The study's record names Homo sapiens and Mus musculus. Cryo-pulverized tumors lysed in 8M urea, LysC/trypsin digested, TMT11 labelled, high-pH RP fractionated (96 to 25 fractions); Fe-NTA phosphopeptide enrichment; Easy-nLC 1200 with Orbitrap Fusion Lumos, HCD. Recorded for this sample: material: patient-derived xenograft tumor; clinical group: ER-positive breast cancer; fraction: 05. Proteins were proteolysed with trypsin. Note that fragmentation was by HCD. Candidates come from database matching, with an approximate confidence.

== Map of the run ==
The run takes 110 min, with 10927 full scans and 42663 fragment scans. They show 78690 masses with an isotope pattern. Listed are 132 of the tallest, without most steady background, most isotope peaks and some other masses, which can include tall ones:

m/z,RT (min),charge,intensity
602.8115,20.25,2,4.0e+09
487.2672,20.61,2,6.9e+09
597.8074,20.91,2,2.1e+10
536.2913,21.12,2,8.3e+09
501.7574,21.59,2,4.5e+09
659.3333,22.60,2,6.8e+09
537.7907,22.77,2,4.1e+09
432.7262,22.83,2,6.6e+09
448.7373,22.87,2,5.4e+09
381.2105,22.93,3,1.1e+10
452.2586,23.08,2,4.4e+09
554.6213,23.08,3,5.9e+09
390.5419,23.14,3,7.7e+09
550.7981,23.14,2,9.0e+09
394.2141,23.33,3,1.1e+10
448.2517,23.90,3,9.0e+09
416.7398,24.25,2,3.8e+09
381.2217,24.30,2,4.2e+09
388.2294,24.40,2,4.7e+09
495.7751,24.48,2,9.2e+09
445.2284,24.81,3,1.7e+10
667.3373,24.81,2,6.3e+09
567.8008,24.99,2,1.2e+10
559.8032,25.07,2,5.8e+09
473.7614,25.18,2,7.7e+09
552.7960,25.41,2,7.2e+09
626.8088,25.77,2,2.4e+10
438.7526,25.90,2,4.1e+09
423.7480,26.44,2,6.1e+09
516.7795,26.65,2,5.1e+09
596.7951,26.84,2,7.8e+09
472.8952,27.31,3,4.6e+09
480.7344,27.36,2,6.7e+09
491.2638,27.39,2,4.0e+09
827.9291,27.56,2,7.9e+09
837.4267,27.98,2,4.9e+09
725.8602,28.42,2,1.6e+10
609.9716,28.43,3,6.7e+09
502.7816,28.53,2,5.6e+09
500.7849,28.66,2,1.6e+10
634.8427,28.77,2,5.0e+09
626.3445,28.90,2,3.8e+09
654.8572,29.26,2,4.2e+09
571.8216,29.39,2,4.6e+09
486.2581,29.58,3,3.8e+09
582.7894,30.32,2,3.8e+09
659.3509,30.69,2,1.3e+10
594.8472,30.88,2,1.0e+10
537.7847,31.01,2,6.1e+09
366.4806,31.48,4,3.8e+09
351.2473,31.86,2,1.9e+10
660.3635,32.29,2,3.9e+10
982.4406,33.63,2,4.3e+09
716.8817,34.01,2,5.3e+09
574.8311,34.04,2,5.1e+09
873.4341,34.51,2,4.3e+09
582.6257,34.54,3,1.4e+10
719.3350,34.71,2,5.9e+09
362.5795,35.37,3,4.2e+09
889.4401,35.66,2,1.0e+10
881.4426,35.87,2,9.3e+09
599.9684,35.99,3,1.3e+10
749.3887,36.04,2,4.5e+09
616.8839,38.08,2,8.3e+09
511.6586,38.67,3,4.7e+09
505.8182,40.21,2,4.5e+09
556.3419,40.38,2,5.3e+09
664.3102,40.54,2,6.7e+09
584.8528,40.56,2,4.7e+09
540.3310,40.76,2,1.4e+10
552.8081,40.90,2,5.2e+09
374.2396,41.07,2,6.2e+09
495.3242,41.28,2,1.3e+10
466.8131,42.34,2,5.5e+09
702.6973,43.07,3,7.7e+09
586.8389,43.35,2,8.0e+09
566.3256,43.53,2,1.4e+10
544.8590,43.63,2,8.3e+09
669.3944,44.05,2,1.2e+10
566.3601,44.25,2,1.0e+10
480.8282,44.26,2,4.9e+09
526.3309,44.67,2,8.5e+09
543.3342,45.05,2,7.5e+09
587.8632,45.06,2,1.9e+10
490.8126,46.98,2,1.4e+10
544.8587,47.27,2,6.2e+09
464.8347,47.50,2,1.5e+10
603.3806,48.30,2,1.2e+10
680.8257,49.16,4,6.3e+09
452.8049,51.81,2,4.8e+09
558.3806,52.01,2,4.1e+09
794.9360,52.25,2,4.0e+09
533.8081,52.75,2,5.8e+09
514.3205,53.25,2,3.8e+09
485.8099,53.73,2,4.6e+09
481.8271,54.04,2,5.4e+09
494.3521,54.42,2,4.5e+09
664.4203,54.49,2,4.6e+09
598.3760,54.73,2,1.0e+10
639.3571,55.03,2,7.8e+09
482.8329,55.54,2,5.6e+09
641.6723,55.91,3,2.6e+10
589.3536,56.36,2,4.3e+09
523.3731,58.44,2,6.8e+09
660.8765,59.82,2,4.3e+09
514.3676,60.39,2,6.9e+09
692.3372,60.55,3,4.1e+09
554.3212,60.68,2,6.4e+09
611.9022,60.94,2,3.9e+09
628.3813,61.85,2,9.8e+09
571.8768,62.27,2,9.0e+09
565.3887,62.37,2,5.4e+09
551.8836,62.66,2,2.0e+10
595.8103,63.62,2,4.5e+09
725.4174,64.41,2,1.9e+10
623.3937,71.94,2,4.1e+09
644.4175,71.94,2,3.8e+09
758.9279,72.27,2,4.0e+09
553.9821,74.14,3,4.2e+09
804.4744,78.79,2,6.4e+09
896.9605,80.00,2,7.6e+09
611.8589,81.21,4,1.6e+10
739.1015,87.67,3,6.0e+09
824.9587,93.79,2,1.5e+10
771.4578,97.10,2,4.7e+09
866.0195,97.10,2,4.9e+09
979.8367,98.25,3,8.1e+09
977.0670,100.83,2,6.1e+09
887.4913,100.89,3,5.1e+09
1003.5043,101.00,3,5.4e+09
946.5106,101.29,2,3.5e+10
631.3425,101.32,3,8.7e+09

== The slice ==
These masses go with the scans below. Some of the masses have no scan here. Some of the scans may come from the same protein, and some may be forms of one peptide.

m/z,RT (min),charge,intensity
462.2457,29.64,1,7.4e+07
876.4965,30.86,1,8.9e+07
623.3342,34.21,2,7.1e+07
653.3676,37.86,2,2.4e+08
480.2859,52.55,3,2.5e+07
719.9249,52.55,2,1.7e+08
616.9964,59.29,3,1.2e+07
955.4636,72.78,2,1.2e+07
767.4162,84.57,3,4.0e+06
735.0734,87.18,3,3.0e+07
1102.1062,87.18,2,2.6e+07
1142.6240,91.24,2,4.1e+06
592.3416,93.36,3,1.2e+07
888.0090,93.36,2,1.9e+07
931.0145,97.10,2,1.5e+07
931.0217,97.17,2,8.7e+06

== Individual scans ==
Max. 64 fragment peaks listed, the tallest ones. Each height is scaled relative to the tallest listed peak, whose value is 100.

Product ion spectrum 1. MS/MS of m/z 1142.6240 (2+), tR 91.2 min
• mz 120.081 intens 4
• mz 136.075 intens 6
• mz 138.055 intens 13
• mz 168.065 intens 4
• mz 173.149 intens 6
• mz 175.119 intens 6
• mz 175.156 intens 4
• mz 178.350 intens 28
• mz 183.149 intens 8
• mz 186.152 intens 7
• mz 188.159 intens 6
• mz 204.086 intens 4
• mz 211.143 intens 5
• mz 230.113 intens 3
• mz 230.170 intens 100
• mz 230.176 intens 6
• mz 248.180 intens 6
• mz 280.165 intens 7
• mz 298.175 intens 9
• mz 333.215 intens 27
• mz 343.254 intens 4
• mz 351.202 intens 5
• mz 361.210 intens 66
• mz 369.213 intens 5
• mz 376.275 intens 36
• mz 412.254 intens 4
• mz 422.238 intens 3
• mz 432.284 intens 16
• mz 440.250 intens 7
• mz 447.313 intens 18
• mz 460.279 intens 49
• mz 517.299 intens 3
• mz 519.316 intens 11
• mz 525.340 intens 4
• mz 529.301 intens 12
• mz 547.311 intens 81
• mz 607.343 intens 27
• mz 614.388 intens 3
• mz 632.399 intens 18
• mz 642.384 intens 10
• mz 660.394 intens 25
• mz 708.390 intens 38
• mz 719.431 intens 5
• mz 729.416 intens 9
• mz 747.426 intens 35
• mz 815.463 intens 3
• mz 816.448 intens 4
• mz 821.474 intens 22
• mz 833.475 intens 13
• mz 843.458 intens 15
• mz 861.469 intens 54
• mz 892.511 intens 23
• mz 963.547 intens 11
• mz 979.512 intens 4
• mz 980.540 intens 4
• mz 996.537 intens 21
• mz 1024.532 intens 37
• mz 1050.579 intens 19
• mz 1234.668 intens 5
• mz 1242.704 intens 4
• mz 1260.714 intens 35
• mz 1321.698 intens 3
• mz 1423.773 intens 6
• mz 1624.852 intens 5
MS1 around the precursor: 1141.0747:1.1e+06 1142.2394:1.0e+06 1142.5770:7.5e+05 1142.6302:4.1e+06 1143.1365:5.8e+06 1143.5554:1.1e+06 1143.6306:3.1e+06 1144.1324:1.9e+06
Sequence: [TMT6plex]-MVSISNYPLSAALTC[Carbamidomethyl]AK[TMT6plex]
Confidence: 99%
Source protein: Ribosomal RNA small subunit methyltransferase NEP1 (EMG1, Q92979)
Fragment ions:
376.275,y1
447.313,y2
607.343,y3
708.390,y4
821.474,y5
892.511,y6
963.547,y7
1050.579,y8
1260.714,y10
1423.773,y11
1624.852,y13
361.210,b1
460.279,b2
547.311,b3
660.394,b4
747.426,b5
861.469,b6
1024.532,b7
1234.668,b9
1321.698,b10
1242.704,y10-H2O
529.301,b3-H2O
642.384,b4-H2O
729.416,b5-H2O
843.458,b6-H2O
333.215,a1
432.284,a2
519.316,a3
632.399,a4
719.431,a5
833.475,a6
996.537,a7
183.149,internal PL-CO
211.143,internal PL
230.113,internal SAA
280.165,internal PLS-H2O
298.175,internal PLS
369.213,internal PLSA
440.250,internal PLSAA
136.075,Y immonium
230.170,tag ion

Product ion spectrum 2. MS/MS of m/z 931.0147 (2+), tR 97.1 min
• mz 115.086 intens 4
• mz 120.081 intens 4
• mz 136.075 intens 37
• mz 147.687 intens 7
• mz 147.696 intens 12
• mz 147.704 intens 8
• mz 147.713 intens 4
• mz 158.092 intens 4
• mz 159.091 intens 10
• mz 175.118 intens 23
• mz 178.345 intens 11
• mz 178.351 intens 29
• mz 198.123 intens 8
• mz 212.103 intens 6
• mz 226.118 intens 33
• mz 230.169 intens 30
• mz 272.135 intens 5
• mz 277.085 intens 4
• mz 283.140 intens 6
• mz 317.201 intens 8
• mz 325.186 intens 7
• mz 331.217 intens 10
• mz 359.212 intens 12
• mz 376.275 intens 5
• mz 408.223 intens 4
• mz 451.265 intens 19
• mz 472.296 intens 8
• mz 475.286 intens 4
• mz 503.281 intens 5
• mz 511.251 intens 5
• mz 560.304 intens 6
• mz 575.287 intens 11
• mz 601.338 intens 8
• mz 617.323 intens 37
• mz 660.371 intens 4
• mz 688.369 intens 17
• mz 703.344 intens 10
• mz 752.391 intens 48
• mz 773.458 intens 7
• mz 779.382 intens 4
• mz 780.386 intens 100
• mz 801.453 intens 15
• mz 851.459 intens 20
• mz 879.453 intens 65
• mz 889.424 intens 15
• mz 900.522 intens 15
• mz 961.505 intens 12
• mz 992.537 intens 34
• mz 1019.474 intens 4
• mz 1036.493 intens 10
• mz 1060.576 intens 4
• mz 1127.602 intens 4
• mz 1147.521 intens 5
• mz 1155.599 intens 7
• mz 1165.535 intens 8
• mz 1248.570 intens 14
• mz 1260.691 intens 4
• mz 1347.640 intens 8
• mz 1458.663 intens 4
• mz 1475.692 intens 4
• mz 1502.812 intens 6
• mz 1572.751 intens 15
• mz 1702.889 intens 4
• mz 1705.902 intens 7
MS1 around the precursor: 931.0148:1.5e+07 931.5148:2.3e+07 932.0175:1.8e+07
Sequence: [TMT6plex]-ELESLVPNALDYIR
Confidence: 99%
Source protein: U4/U6 small nuclear ribonucleoprotein Prp31 (PRPF31, Q8WWY3)
Fragment ions:
175.118,y1
451.265,y3
961.505,y8
1060.576,y9
1260.691,y11
1502.812,y13
359.212,b1
472.296,b2
601.338,b3
688.369,b4
801.453,b5
900.522,b6
158.092,y1-NH3
331.217,a1
660.371,a4
773.458,a5
283.140,internal PNA
511.251,internal PNALD
136.075,Y immonium
230.169,tag ion

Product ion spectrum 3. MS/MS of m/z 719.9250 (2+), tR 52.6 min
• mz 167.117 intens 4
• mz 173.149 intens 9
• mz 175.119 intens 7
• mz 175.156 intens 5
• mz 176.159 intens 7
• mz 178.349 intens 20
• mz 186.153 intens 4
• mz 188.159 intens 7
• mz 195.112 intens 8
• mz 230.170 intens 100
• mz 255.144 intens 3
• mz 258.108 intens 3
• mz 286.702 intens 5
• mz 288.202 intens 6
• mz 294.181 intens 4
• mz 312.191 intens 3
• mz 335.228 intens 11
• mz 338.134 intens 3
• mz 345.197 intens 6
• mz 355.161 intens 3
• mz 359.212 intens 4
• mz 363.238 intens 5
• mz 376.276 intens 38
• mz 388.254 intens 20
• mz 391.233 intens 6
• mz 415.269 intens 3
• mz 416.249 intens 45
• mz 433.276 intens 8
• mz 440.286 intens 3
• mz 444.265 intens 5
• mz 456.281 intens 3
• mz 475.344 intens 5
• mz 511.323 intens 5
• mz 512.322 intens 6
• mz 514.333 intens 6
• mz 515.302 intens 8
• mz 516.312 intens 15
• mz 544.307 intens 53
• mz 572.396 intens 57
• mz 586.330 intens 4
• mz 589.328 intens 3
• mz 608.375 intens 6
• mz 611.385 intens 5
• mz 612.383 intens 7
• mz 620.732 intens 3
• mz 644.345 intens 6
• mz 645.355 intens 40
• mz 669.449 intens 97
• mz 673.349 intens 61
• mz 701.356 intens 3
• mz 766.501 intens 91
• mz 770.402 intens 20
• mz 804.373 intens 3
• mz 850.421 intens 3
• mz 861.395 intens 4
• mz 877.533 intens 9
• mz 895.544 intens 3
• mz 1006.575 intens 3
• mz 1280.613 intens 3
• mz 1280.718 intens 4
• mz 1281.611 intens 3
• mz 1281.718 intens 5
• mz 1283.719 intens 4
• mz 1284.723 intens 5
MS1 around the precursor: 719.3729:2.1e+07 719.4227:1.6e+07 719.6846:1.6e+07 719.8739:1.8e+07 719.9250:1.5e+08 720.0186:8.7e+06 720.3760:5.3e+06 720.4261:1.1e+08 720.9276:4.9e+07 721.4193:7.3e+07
Sequence: [TMT6plex]-WQEPPPVK[TMT6plex]
Confidence: 99%
Source protein: U4/U6 small nuclear ribonucleoprotein Prp31 (PRPF31, Q8WWY3)
Fragment ions:
376.276,y1
475.344,y2
572.396,y3
669.449,y4
335.228,y4 2+
766.501,y5
895.544,y6
416.249,b1
544.307,b2
673.349,b3
770.402,b4
877.533,y6-H2O
1006.575,y7-NH3
850.421,b5-NH3
388.254,a1
516.312,a2
645.355,a3
167.117,internal PP-CO
195.112,internal PP
258.108,internal QE
294.181,internal PPV
355.161,internal QEP
391.233,internal PPPV
230.170,tag ion

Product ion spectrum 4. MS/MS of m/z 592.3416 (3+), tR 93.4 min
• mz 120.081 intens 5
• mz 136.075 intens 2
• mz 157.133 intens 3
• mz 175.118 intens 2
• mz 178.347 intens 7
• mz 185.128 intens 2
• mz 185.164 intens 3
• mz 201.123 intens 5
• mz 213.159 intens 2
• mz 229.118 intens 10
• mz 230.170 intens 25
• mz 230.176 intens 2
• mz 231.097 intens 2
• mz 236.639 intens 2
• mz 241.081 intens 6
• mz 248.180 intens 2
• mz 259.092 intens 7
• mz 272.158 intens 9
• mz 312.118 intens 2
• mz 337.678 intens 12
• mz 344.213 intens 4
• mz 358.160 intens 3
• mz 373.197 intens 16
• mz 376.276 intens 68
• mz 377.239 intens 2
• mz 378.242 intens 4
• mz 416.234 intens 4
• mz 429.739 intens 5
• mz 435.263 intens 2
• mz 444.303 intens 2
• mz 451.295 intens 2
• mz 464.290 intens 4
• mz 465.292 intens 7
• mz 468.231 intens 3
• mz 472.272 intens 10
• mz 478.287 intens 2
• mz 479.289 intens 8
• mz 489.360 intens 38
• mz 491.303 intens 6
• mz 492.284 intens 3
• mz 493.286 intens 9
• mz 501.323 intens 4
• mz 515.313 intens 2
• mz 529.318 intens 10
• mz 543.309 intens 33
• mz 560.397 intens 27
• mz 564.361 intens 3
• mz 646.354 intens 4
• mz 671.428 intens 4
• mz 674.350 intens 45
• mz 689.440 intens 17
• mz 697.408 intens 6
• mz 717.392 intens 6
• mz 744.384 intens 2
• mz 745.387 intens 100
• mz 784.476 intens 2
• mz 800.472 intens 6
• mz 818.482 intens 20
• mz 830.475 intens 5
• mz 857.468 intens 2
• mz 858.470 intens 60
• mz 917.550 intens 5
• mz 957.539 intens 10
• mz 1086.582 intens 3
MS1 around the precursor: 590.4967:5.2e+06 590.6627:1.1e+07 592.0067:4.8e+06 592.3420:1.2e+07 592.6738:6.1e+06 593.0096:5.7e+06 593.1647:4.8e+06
Sequence: [TMT6plex]-NQAMALVEEALK[TMT6plex]
Confidence: 99%
Source protein: Interferon-induced protein with tetratricopeptide repeats 2 (Ifit2, Q64112, Mus musculus)
Fragment ions:
376.276,y1
489.360,y2
560.397,y3
689.440,y4
818.482,y5
917.550,y6
344.213,b1
472.272,b2
543.309,b3
674.350,b4
745.387,b5
858.470,b6
957.539,b7
1086.582,b8
671.428,y4-H2O
800.472,y5-H2O
515.313,a3
646.354,a4
717.392,a5
830.475,a6
157.133,internal AL-CO
185.128,internal AL
185.164,internal LV-CO
201.123,internal VE-CO
213.159,internal LV
229.118,internal VE
231.097,internal EE-CO
241.081,internal EE-H2O
259.092,internal EE
358.160,internal VEE
230.170,tag ion

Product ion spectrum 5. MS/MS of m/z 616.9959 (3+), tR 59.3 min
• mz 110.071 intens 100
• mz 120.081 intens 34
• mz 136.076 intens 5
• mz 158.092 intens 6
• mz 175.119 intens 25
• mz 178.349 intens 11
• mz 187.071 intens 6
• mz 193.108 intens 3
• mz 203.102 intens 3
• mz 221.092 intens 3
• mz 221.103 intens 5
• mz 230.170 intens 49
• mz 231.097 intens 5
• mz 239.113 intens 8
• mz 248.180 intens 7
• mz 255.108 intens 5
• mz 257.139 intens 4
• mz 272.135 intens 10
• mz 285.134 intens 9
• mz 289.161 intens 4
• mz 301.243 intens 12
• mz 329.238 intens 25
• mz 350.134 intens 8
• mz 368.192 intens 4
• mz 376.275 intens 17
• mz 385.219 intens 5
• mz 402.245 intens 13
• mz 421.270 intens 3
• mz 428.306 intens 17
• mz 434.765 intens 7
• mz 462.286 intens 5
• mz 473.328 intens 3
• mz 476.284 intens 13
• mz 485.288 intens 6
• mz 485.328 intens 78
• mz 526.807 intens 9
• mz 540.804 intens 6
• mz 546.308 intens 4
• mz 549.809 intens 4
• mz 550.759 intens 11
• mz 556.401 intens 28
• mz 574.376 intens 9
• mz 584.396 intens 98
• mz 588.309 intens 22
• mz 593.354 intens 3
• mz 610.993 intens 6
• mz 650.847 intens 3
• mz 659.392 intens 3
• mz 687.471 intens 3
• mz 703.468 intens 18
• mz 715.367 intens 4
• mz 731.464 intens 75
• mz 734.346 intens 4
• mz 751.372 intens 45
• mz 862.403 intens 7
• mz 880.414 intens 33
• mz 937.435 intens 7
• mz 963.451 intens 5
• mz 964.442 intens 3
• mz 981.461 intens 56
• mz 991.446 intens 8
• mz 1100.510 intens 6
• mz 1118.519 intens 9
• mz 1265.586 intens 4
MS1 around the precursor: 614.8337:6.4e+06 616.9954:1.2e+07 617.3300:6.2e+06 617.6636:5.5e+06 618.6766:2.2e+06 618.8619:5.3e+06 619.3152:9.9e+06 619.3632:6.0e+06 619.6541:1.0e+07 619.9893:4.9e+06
Sequence: [TMT6plex]-VVGVFHTEYGELNR
Confidence: 99%
Source protein: Protein NipSnap homolog 3B (NIPSNAP3B, Q9BS92)
Fragment ions:
175.119,y1
289.161,y2
402.245,y3
588.309,y5
751.372,y6
880.414,y7
981.461,y8
1118.519,y9
1265.586,y10
329.238,b1
428.306,b2
485.328,b3
584.396,b4
731.464,b5
434.765,b6 2+
485.288,b7 2+
549.809,b8 2+
158.092,y1-NH3
272.135,y2-NH3
385.219,y3-NH3
257.139,y4-H2O 2+
734.346,y6-NH3
862.403,y7-H2O
963.451,y8-H2O
964.442,y8-NH3
1100.510,y9-H2O
550.759,y9-H2O 2+
476.284,b7-H2O 2+
540.804,b8-H2O 2+
650.847,b10-H2O 2+
715.367,b11-H2O 2+
301.243,a1
556.401,a4
703.468,a5
610.993,parent-H2O 3+
187.071,internal GE
203.102,internal TE-CO
221.092,internal YG
221.103,internal HT-H2O
231.097,internal TE
239.113,internal HT
285.134,internal FH
350.134,internal EYG
110.071,H immonium
120.081,F immonium
136.076,Y immonium
230.170,tag ion

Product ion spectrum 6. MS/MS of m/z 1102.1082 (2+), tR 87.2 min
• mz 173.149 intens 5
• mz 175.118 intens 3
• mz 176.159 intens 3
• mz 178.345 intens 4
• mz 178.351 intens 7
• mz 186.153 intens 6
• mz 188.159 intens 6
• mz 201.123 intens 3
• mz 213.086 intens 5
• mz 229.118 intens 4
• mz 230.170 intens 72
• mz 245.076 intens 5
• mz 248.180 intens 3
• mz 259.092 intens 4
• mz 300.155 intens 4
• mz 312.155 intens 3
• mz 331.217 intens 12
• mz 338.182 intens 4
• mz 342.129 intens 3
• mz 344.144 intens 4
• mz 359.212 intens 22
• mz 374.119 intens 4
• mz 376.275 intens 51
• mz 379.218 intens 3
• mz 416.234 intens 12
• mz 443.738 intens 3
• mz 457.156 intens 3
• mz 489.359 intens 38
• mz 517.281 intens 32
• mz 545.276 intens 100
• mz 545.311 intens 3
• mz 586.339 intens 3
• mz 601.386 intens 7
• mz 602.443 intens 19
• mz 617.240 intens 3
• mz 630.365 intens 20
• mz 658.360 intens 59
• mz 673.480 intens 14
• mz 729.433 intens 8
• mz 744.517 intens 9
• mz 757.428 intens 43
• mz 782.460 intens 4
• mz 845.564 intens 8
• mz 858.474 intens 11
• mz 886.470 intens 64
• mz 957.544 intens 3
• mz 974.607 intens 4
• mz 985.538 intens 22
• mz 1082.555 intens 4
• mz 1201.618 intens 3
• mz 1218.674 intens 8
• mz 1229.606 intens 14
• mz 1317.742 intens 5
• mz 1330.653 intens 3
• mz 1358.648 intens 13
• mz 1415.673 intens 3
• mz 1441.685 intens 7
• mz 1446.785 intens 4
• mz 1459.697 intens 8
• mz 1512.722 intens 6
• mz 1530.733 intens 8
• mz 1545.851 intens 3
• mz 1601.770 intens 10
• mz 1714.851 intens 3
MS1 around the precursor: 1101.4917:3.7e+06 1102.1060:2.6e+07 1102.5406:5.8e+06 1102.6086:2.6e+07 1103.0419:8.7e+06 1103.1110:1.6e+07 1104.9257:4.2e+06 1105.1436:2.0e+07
Sequence: [TMT6plex]-EGEIVEVDEETAAILK[TMT6plex]
Confidence: 99%
Source protein: Arsenite methyltransferase (AS3MT, Q9HBK9)
Fragment ions:
376.275,y1
489.359,y2
602.443,y3
673.480,y4
744.517,y5
845.564,y6
974.607,y7
1218.674,y9
1317.742,y10
1446.785,y11
1545.851,y12
359.212,b1
416.234,b2
545.276,b3
658.360,b4
757.428,b5
886.470,b6
985.538,b7
1229.606,b9
1358.648,b10
1459.697,b11
1530.733,b12
1601.770,b13
1714.851,b14
1082.555,b8-H2O
1441.685,b11-H2O
1512.722,b12-H2O
331.217,a1
517.281,a3
630.365,a4
729.433,a5
858.474,a6
957.544,a7
1201.618,a9
1330.653,a10
201.123,internal VE-CO
229.118,internal VE
245.076,internal DE
259.092,internal EE
300.155,internal GEI
344.144,internal EVD
374.119,internal DEE
230.170,tag ion

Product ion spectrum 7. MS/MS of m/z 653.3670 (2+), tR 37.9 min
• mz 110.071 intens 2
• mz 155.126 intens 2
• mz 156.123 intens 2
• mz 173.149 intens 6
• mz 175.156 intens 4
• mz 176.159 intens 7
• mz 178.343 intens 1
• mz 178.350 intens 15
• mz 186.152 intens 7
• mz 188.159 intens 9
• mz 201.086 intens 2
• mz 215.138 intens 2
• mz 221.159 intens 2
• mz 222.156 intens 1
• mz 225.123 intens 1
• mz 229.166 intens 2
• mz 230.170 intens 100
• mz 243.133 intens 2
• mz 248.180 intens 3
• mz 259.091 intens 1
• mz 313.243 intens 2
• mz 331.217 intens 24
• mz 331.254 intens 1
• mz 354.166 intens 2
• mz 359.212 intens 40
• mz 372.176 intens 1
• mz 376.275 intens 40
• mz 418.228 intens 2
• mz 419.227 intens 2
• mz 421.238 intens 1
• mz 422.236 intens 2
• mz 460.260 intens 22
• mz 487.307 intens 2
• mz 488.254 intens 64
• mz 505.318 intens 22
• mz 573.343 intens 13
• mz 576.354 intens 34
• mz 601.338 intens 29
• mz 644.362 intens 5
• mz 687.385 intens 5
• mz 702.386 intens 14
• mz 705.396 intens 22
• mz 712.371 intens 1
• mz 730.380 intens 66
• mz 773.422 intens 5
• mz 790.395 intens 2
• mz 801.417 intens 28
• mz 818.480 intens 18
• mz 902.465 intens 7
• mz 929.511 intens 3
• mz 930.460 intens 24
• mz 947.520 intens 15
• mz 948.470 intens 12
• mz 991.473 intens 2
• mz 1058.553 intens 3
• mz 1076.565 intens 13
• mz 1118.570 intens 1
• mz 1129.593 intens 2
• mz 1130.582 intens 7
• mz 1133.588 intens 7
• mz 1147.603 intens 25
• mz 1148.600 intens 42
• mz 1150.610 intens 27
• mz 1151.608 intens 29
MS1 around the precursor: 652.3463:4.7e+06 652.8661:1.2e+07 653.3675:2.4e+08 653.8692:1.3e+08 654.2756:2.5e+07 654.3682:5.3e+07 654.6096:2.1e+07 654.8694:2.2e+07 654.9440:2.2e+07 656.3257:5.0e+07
Sequence: [TMT6plex]-EELEAEK[TMT6plex]
Confidence: 99%
Source protein: Nucleoprotein TPR (TPR, P12270)
Fragment ions:
376.275,y1
505.318,y2
576.354,y3
705.396,y4
818.480,y5
947.520,y6
359.212,b1
488.254,b2
601.338,b3
730.380,b4
801.417,b5
930.460,b6
487.307,y2-H2O
687.385,y4-H2O
929.511,y6-H2O
712.371,b4-H2O
331.217,a1
460.260,a2
573.343,a3
702.386,a4
773.422,a5
902.465,a6
644.362,parent-H2O 2+
201.086,internal EA
215.138,internal EL-CO
225.123,internal EL-H2O
243.133,internal EL
354.166,internal ELE-H2O
372.176,internal ELE
230.170,tag ion

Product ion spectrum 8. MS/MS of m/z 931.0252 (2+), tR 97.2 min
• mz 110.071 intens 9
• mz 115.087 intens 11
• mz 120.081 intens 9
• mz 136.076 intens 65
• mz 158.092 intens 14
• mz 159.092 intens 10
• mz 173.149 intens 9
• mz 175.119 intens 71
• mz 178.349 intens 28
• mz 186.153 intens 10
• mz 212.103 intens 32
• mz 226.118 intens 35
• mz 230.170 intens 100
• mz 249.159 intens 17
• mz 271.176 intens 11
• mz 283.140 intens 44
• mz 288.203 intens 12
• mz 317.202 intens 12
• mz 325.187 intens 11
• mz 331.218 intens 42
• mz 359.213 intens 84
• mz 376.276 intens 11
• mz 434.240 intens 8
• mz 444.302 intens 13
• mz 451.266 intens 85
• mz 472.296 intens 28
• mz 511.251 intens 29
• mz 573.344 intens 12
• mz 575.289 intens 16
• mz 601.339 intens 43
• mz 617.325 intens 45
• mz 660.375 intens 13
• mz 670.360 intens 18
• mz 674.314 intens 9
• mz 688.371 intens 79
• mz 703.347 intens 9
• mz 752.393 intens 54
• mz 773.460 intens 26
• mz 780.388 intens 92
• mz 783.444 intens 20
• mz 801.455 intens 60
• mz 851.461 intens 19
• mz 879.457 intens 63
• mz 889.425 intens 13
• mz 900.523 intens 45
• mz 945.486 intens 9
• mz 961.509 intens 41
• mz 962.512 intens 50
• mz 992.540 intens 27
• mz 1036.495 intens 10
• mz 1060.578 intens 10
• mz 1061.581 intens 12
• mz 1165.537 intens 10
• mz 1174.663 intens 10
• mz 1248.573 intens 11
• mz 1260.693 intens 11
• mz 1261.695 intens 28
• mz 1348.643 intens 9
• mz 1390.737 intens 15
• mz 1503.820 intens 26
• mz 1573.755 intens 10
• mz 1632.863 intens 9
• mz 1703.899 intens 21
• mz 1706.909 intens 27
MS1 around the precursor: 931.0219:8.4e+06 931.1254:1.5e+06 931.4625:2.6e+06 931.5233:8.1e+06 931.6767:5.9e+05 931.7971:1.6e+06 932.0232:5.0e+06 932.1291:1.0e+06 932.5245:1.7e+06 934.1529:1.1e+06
Same precursor as scan 2 and at about the same time. Shared peaks include scan 2's b4, b5, b6, y1, y3, y8, y9 and y11.
Sequence: [TMT6plex]-ELESLVPNALDYIR
Confidence: 90%
Source protein: U4/U6 small nuclear ribonucleoprotein Prp31 (PRPF31, Q8WWY3)
Fragment ions:
175.119,y1
288.203,y2
451.266,y3
961.509,y8
1060.578,y9
1260.693,y11
359.213,b1
472.296,b2
601.339,b3
688.371,b4
801.455,b5
900.523,b6
158.092,y1-NH3
271.176,y2-NH3
434.240,y3-NH3
670.360,b4-H2O
783.444,b5-H2O
331.218,a1
444.302,a2
573.344,a3
660.375,a4
773.460,a5
212.103,internal PN
283.140,internal PNA
511.251,internal PNALD
674.314,internal PNALDY
136.076,Y immonium
230.170,tag ion
1061.581,y9 13C

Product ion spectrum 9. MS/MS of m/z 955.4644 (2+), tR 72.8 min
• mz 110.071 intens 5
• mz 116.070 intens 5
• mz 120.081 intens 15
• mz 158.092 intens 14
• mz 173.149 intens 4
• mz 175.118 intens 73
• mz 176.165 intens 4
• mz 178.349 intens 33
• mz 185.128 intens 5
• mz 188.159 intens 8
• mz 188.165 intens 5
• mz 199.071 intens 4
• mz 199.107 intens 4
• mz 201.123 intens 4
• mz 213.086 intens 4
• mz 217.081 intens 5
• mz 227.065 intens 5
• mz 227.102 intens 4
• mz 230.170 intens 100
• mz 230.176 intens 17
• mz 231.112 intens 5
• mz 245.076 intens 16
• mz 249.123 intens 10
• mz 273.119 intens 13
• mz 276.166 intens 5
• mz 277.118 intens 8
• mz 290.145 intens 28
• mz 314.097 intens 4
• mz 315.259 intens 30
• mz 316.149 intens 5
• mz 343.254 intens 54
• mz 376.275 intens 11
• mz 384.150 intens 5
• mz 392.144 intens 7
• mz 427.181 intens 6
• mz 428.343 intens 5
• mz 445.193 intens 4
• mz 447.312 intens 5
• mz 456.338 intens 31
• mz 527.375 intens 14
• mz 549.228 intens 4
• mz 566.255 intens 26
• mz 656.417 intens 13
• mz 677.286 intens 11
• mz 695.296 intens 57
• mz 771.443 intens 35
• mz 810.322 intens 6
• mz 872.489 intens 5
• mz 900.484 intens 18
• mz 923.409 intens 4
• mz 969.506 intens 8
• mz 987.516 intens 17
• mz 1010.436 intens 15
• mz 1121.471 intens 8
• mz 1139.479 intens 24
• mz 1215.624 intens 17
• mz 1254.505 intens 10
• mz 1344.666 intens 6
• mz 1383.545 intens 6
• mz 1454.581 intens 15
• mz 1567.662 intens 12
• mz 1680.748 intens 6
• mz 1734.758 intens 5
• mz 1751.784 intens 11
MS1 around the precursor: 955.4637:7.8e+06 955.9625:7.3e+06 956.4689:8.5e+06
Sequence: [TMT6plex]-LIAEDESLDEFEDR
Confidence: 99%
Source protein: Interferon-induced protein with tetratricopeptide repeats 2 (Ifit2, Q64112, Mus musculus)
Fragment ions:
175.118,y1
290.145,y2
566.255,y4
695.296,y5
810.322,y6
923.409,y7
1010.436,y8
1139.479,y9
1254.505,y10
1383.545,y11
1454.581,y12
1567.662,y13
343.254,b1
456.338,b2
527.375,b3
656.417,b4
771.443,b5
900.484,b6
987.516,b7
1215.624,b9
1344.666,b10
158.092,y1-NH3
273.119,y2-NH3
549.228,y4-NH3
677.286,y5-H2O
1121.471,y9-H2O
969.506,b7-H2O
315.259,a1
428.343,a2
872.489,a6
185.128,internal IA
199.071,internal ES-H2O
201.123,internal SL
217.081,internal ES
227.065,internal ED-H2O
245.076,internal ED
249.123,internal EF-CO
277.118,internal EF
316.149,internal SLD
392.144,internal DEF
445.193,internal DESL
120.081,F immonium
230.170,tag ion

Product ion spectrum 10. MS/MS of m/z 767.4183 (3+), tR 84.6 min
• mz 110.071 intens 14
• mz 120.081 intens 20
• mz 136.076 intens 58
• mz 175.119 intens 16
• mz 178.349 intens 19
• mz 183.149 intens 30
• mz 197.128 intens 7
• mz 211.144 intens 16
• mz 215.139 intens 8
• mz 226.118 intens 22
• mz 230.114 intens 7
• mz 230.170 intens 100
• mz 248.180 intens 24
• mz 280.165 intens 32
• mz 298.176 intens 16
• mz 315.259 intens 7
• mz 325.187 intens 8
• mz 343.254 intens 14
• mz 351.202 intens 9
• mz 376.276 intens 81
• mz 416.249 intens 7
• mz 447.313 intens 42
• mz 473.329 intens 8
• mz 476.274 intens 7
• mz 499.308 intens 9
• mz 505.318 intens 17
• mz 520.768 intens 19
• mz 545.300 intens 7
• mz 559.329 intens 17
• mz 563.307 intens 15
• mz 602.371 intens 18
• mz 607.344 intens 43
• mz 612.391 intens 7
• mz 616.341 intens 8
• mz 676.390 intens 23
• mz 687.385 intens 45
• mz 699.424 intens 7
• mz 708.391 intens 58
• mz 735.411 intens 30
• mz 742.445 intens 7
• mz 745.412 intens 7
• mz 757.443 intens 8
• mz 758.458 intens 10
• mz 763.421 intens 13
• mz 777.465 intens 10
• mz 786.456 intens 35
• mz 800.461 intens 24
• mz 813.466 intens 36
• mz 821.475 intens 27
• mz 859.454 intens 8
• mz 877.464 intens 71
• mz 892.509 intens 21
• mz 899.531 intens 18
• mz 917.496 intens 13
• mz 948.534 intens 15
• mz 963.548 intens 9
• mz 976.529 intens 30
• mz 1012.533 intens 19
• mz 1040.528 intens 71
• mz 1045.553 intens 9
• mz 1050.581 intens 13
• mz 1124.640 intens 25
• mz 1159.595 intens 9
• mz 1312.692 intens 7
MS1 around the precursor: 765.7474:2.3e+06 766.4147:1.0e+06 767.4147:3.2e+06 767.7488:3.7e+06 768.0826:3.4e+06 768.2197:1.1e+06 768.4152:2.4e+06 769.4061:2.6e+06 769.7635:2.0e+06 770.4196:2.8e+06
Against scan 1, the neutral mass is about 16.00 Da heavier. The peaks in common include that scan's y1, y2, y3, y4, y5, y6, y7 and y8. Shifted by that mass: that scan's b2 to 476.274, b3 to 563.307, b4 to 676.390, b5 to 763.421, b6 to 877.464.
Sequence: [TMT6plex]-M[Oxidation]VSISNYPLSAALTC[Carbamidomethyl]AK[TMT6plex]
Confidence: 99%
Source protein: Ribosomal RNA small subunit methyltransferase NEP1 (EMG1, Q92979)
Fragment ions:
376.276,y1
447.313,y2
607.344,y3
708.391,y4
821.475,y5
892.509,y6
963.548,y7
1050.581,y8
476.274,b2
563.307,b3
676.390,b4
763.421,b5
877.464,b6
1040.528,b7
499.308,b3-CH4SO
545.300,b3-H2O
612.391,b4-CH4SO
699.424,b5-CH4SO
745.412,b5-H2O
813.466,b6-CH4SO
859.454,b6-H2O
976.529,b7-CH4SO
1012.533,a7
183.149,internal PL-CO
197.128,internal LT-H2O
211.144,internal PL
215.139,internal LT
230.114,internal SAA
280.165,internal PLS-H2O
298.176,internal PLS
136.076,Y immonium
230.170,tag ion

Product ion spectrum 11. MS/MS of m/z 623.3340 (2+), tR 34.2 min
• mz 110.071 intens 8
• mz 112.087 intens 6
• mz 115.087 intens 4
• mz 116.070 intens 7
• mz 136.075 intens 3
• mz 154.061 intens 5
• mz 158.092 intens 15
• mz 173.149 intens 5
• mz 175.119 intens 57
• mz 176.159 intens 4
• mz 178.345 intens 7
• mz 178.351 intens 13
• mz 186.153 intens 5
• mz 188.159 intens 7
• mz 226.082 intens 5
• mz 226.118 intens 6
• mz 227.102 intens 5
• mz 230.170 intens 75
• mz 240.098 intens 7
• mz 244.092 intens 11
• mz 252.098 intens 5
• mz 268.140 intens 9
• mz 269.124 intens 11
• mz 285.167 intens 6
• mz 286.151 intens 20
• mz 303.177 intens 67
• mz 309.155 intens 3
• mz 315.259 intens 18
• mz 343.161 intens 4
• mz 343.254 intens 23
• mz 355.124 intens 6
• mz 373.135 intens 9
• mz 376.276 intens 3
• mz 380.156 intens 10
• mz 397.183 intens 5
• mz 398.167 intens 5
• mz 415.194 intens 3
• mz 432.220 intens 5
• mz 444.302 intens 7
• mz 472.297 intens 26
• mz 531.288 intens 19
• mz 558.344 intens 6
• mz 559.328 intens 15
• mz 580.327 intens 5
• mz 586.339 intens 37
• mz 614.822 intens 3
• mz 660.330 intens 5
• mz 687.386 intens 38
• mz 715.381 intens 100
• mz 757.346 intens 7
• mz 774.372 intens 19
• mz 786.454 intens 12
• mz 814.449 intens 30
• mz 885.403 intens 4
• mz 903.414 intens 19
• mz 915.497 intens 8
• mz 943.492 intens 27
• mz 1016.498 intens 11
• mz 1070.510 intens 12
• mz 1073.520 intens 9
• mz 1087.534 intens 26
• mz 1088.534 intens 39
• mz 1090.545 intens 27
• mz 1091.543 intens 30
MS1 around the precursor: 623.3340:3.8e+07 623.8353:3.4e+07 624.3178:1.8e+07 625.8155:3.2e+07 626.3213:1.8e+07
Sequence: [TMT6plex]-LENEVEQR
Confidence: 99%
Source protein: Nucleoprotein TPR (TPR, P12270)
Fragment ions:
175.119,y1
303.177,y2
432.220,y3
531.288,y4
660.330,y5
774.372,y6
903.414,y7
343.254,b1
472.297,b2
586.339,b3
715.381,b4
814.449,b5
943.492,b6
158.092,y1-NH3
285.167,y2-H2O
286.151,y2-NH3
415.194,y3-NH3
757.346,y6-NH3
885.403,y7-H2O
315.259,a1
444.302,a2
558.344,a3
687.386,a4
786.454,a5
915.497,a6
614.822,parent-NH3 2+
226.082,internal EN-H2O
244.092,internal EN
343.161,internal NEV
355.124,internal ENE-H2O
373.135,internal ENE
112.087,R-NH3 immonium
230.170,tag ion

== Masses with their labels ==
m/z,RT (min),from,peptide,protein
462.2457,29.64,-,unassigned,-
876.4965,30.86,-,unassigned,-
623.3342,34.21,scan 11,[TMT6plex]-LENEVEQR,TPR
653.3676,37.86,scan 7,[TMT6plex]-EELEAEK[TMT6plex],TPR
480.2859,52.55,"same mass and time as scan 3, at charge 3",[TMT6plex]-WQEPPPVK[TMT6plex],PRPF31
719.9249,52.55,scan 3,[TMT6plex]-WQEPPPVK[TMT6plex],PRPF31
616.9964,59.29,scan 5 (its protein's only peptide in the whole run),[TMT6plex]-VVGVFHTEYGELNR,NIPSNAP3B (rests on one peptide)
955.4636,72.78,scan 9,[TMT6plex]-LIAEDESLDEFEDR,Ifit2
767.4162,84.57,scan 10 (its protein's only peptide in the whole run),[TMT6plex]-M[Oxidation]VSISNYPLSAALTC[Carbamidomethyl]AK[TMT6plex],EMG1 (rests on one peptide)
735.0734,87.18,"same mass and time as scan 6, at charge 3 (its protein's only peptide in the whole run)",[TMT6plex]-EGEIVEVDEETAAILK[TMT6plex],AS3MT (rests on one peptide)
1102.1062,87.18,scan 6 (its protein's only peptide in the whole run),[TMT6plex]-EGEIVEVDEETAAILK[TMT6plex],AS3MT (rests on one peptide)
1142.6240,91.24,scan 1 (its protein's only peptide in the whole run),[TMT6plex]-MVSISNYPLSAALTC[Carbamidomethyl]AK[TMT6plex],EMG1 (rests on one peptide)
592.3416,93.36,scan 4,[TMT6plex]-NQAMALVEEALK[TMT6plex],Ifit2
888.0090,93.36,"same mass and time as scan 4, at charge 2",[TMT6plex]-NQAMALVEEALK[TMT6plex],Ifit2
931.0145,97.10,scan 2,[TMT6plex]-ELESLVPNALDYIR,PRPF31
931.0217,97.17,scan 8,[TMT6plex]-ELESLVPNALDYIR,PRPF31

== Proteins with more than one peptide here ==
- Scans 2, 3 and 8: 2 peptides of U4/U6 small nuclear ribonucleoprotein Prp31 (PRPF31, Q8WWY3). These scans cover residues 124-137 and 331-338 of its 499 residues.
- Scans 4 and 9: 2 peptides of Interferon-induced protein with tetratricopeptide repeats 2 (Ifit2, Q64112, Mus musculus). These scans cover residues 24-37 and 227-238 of its 472 residues.
- Scans 7 and 11: 2 peptides of Nucleoprotein TPR (TPR, P12270). These scans cover residues 118-124 and 855-862 of its 2363 residues.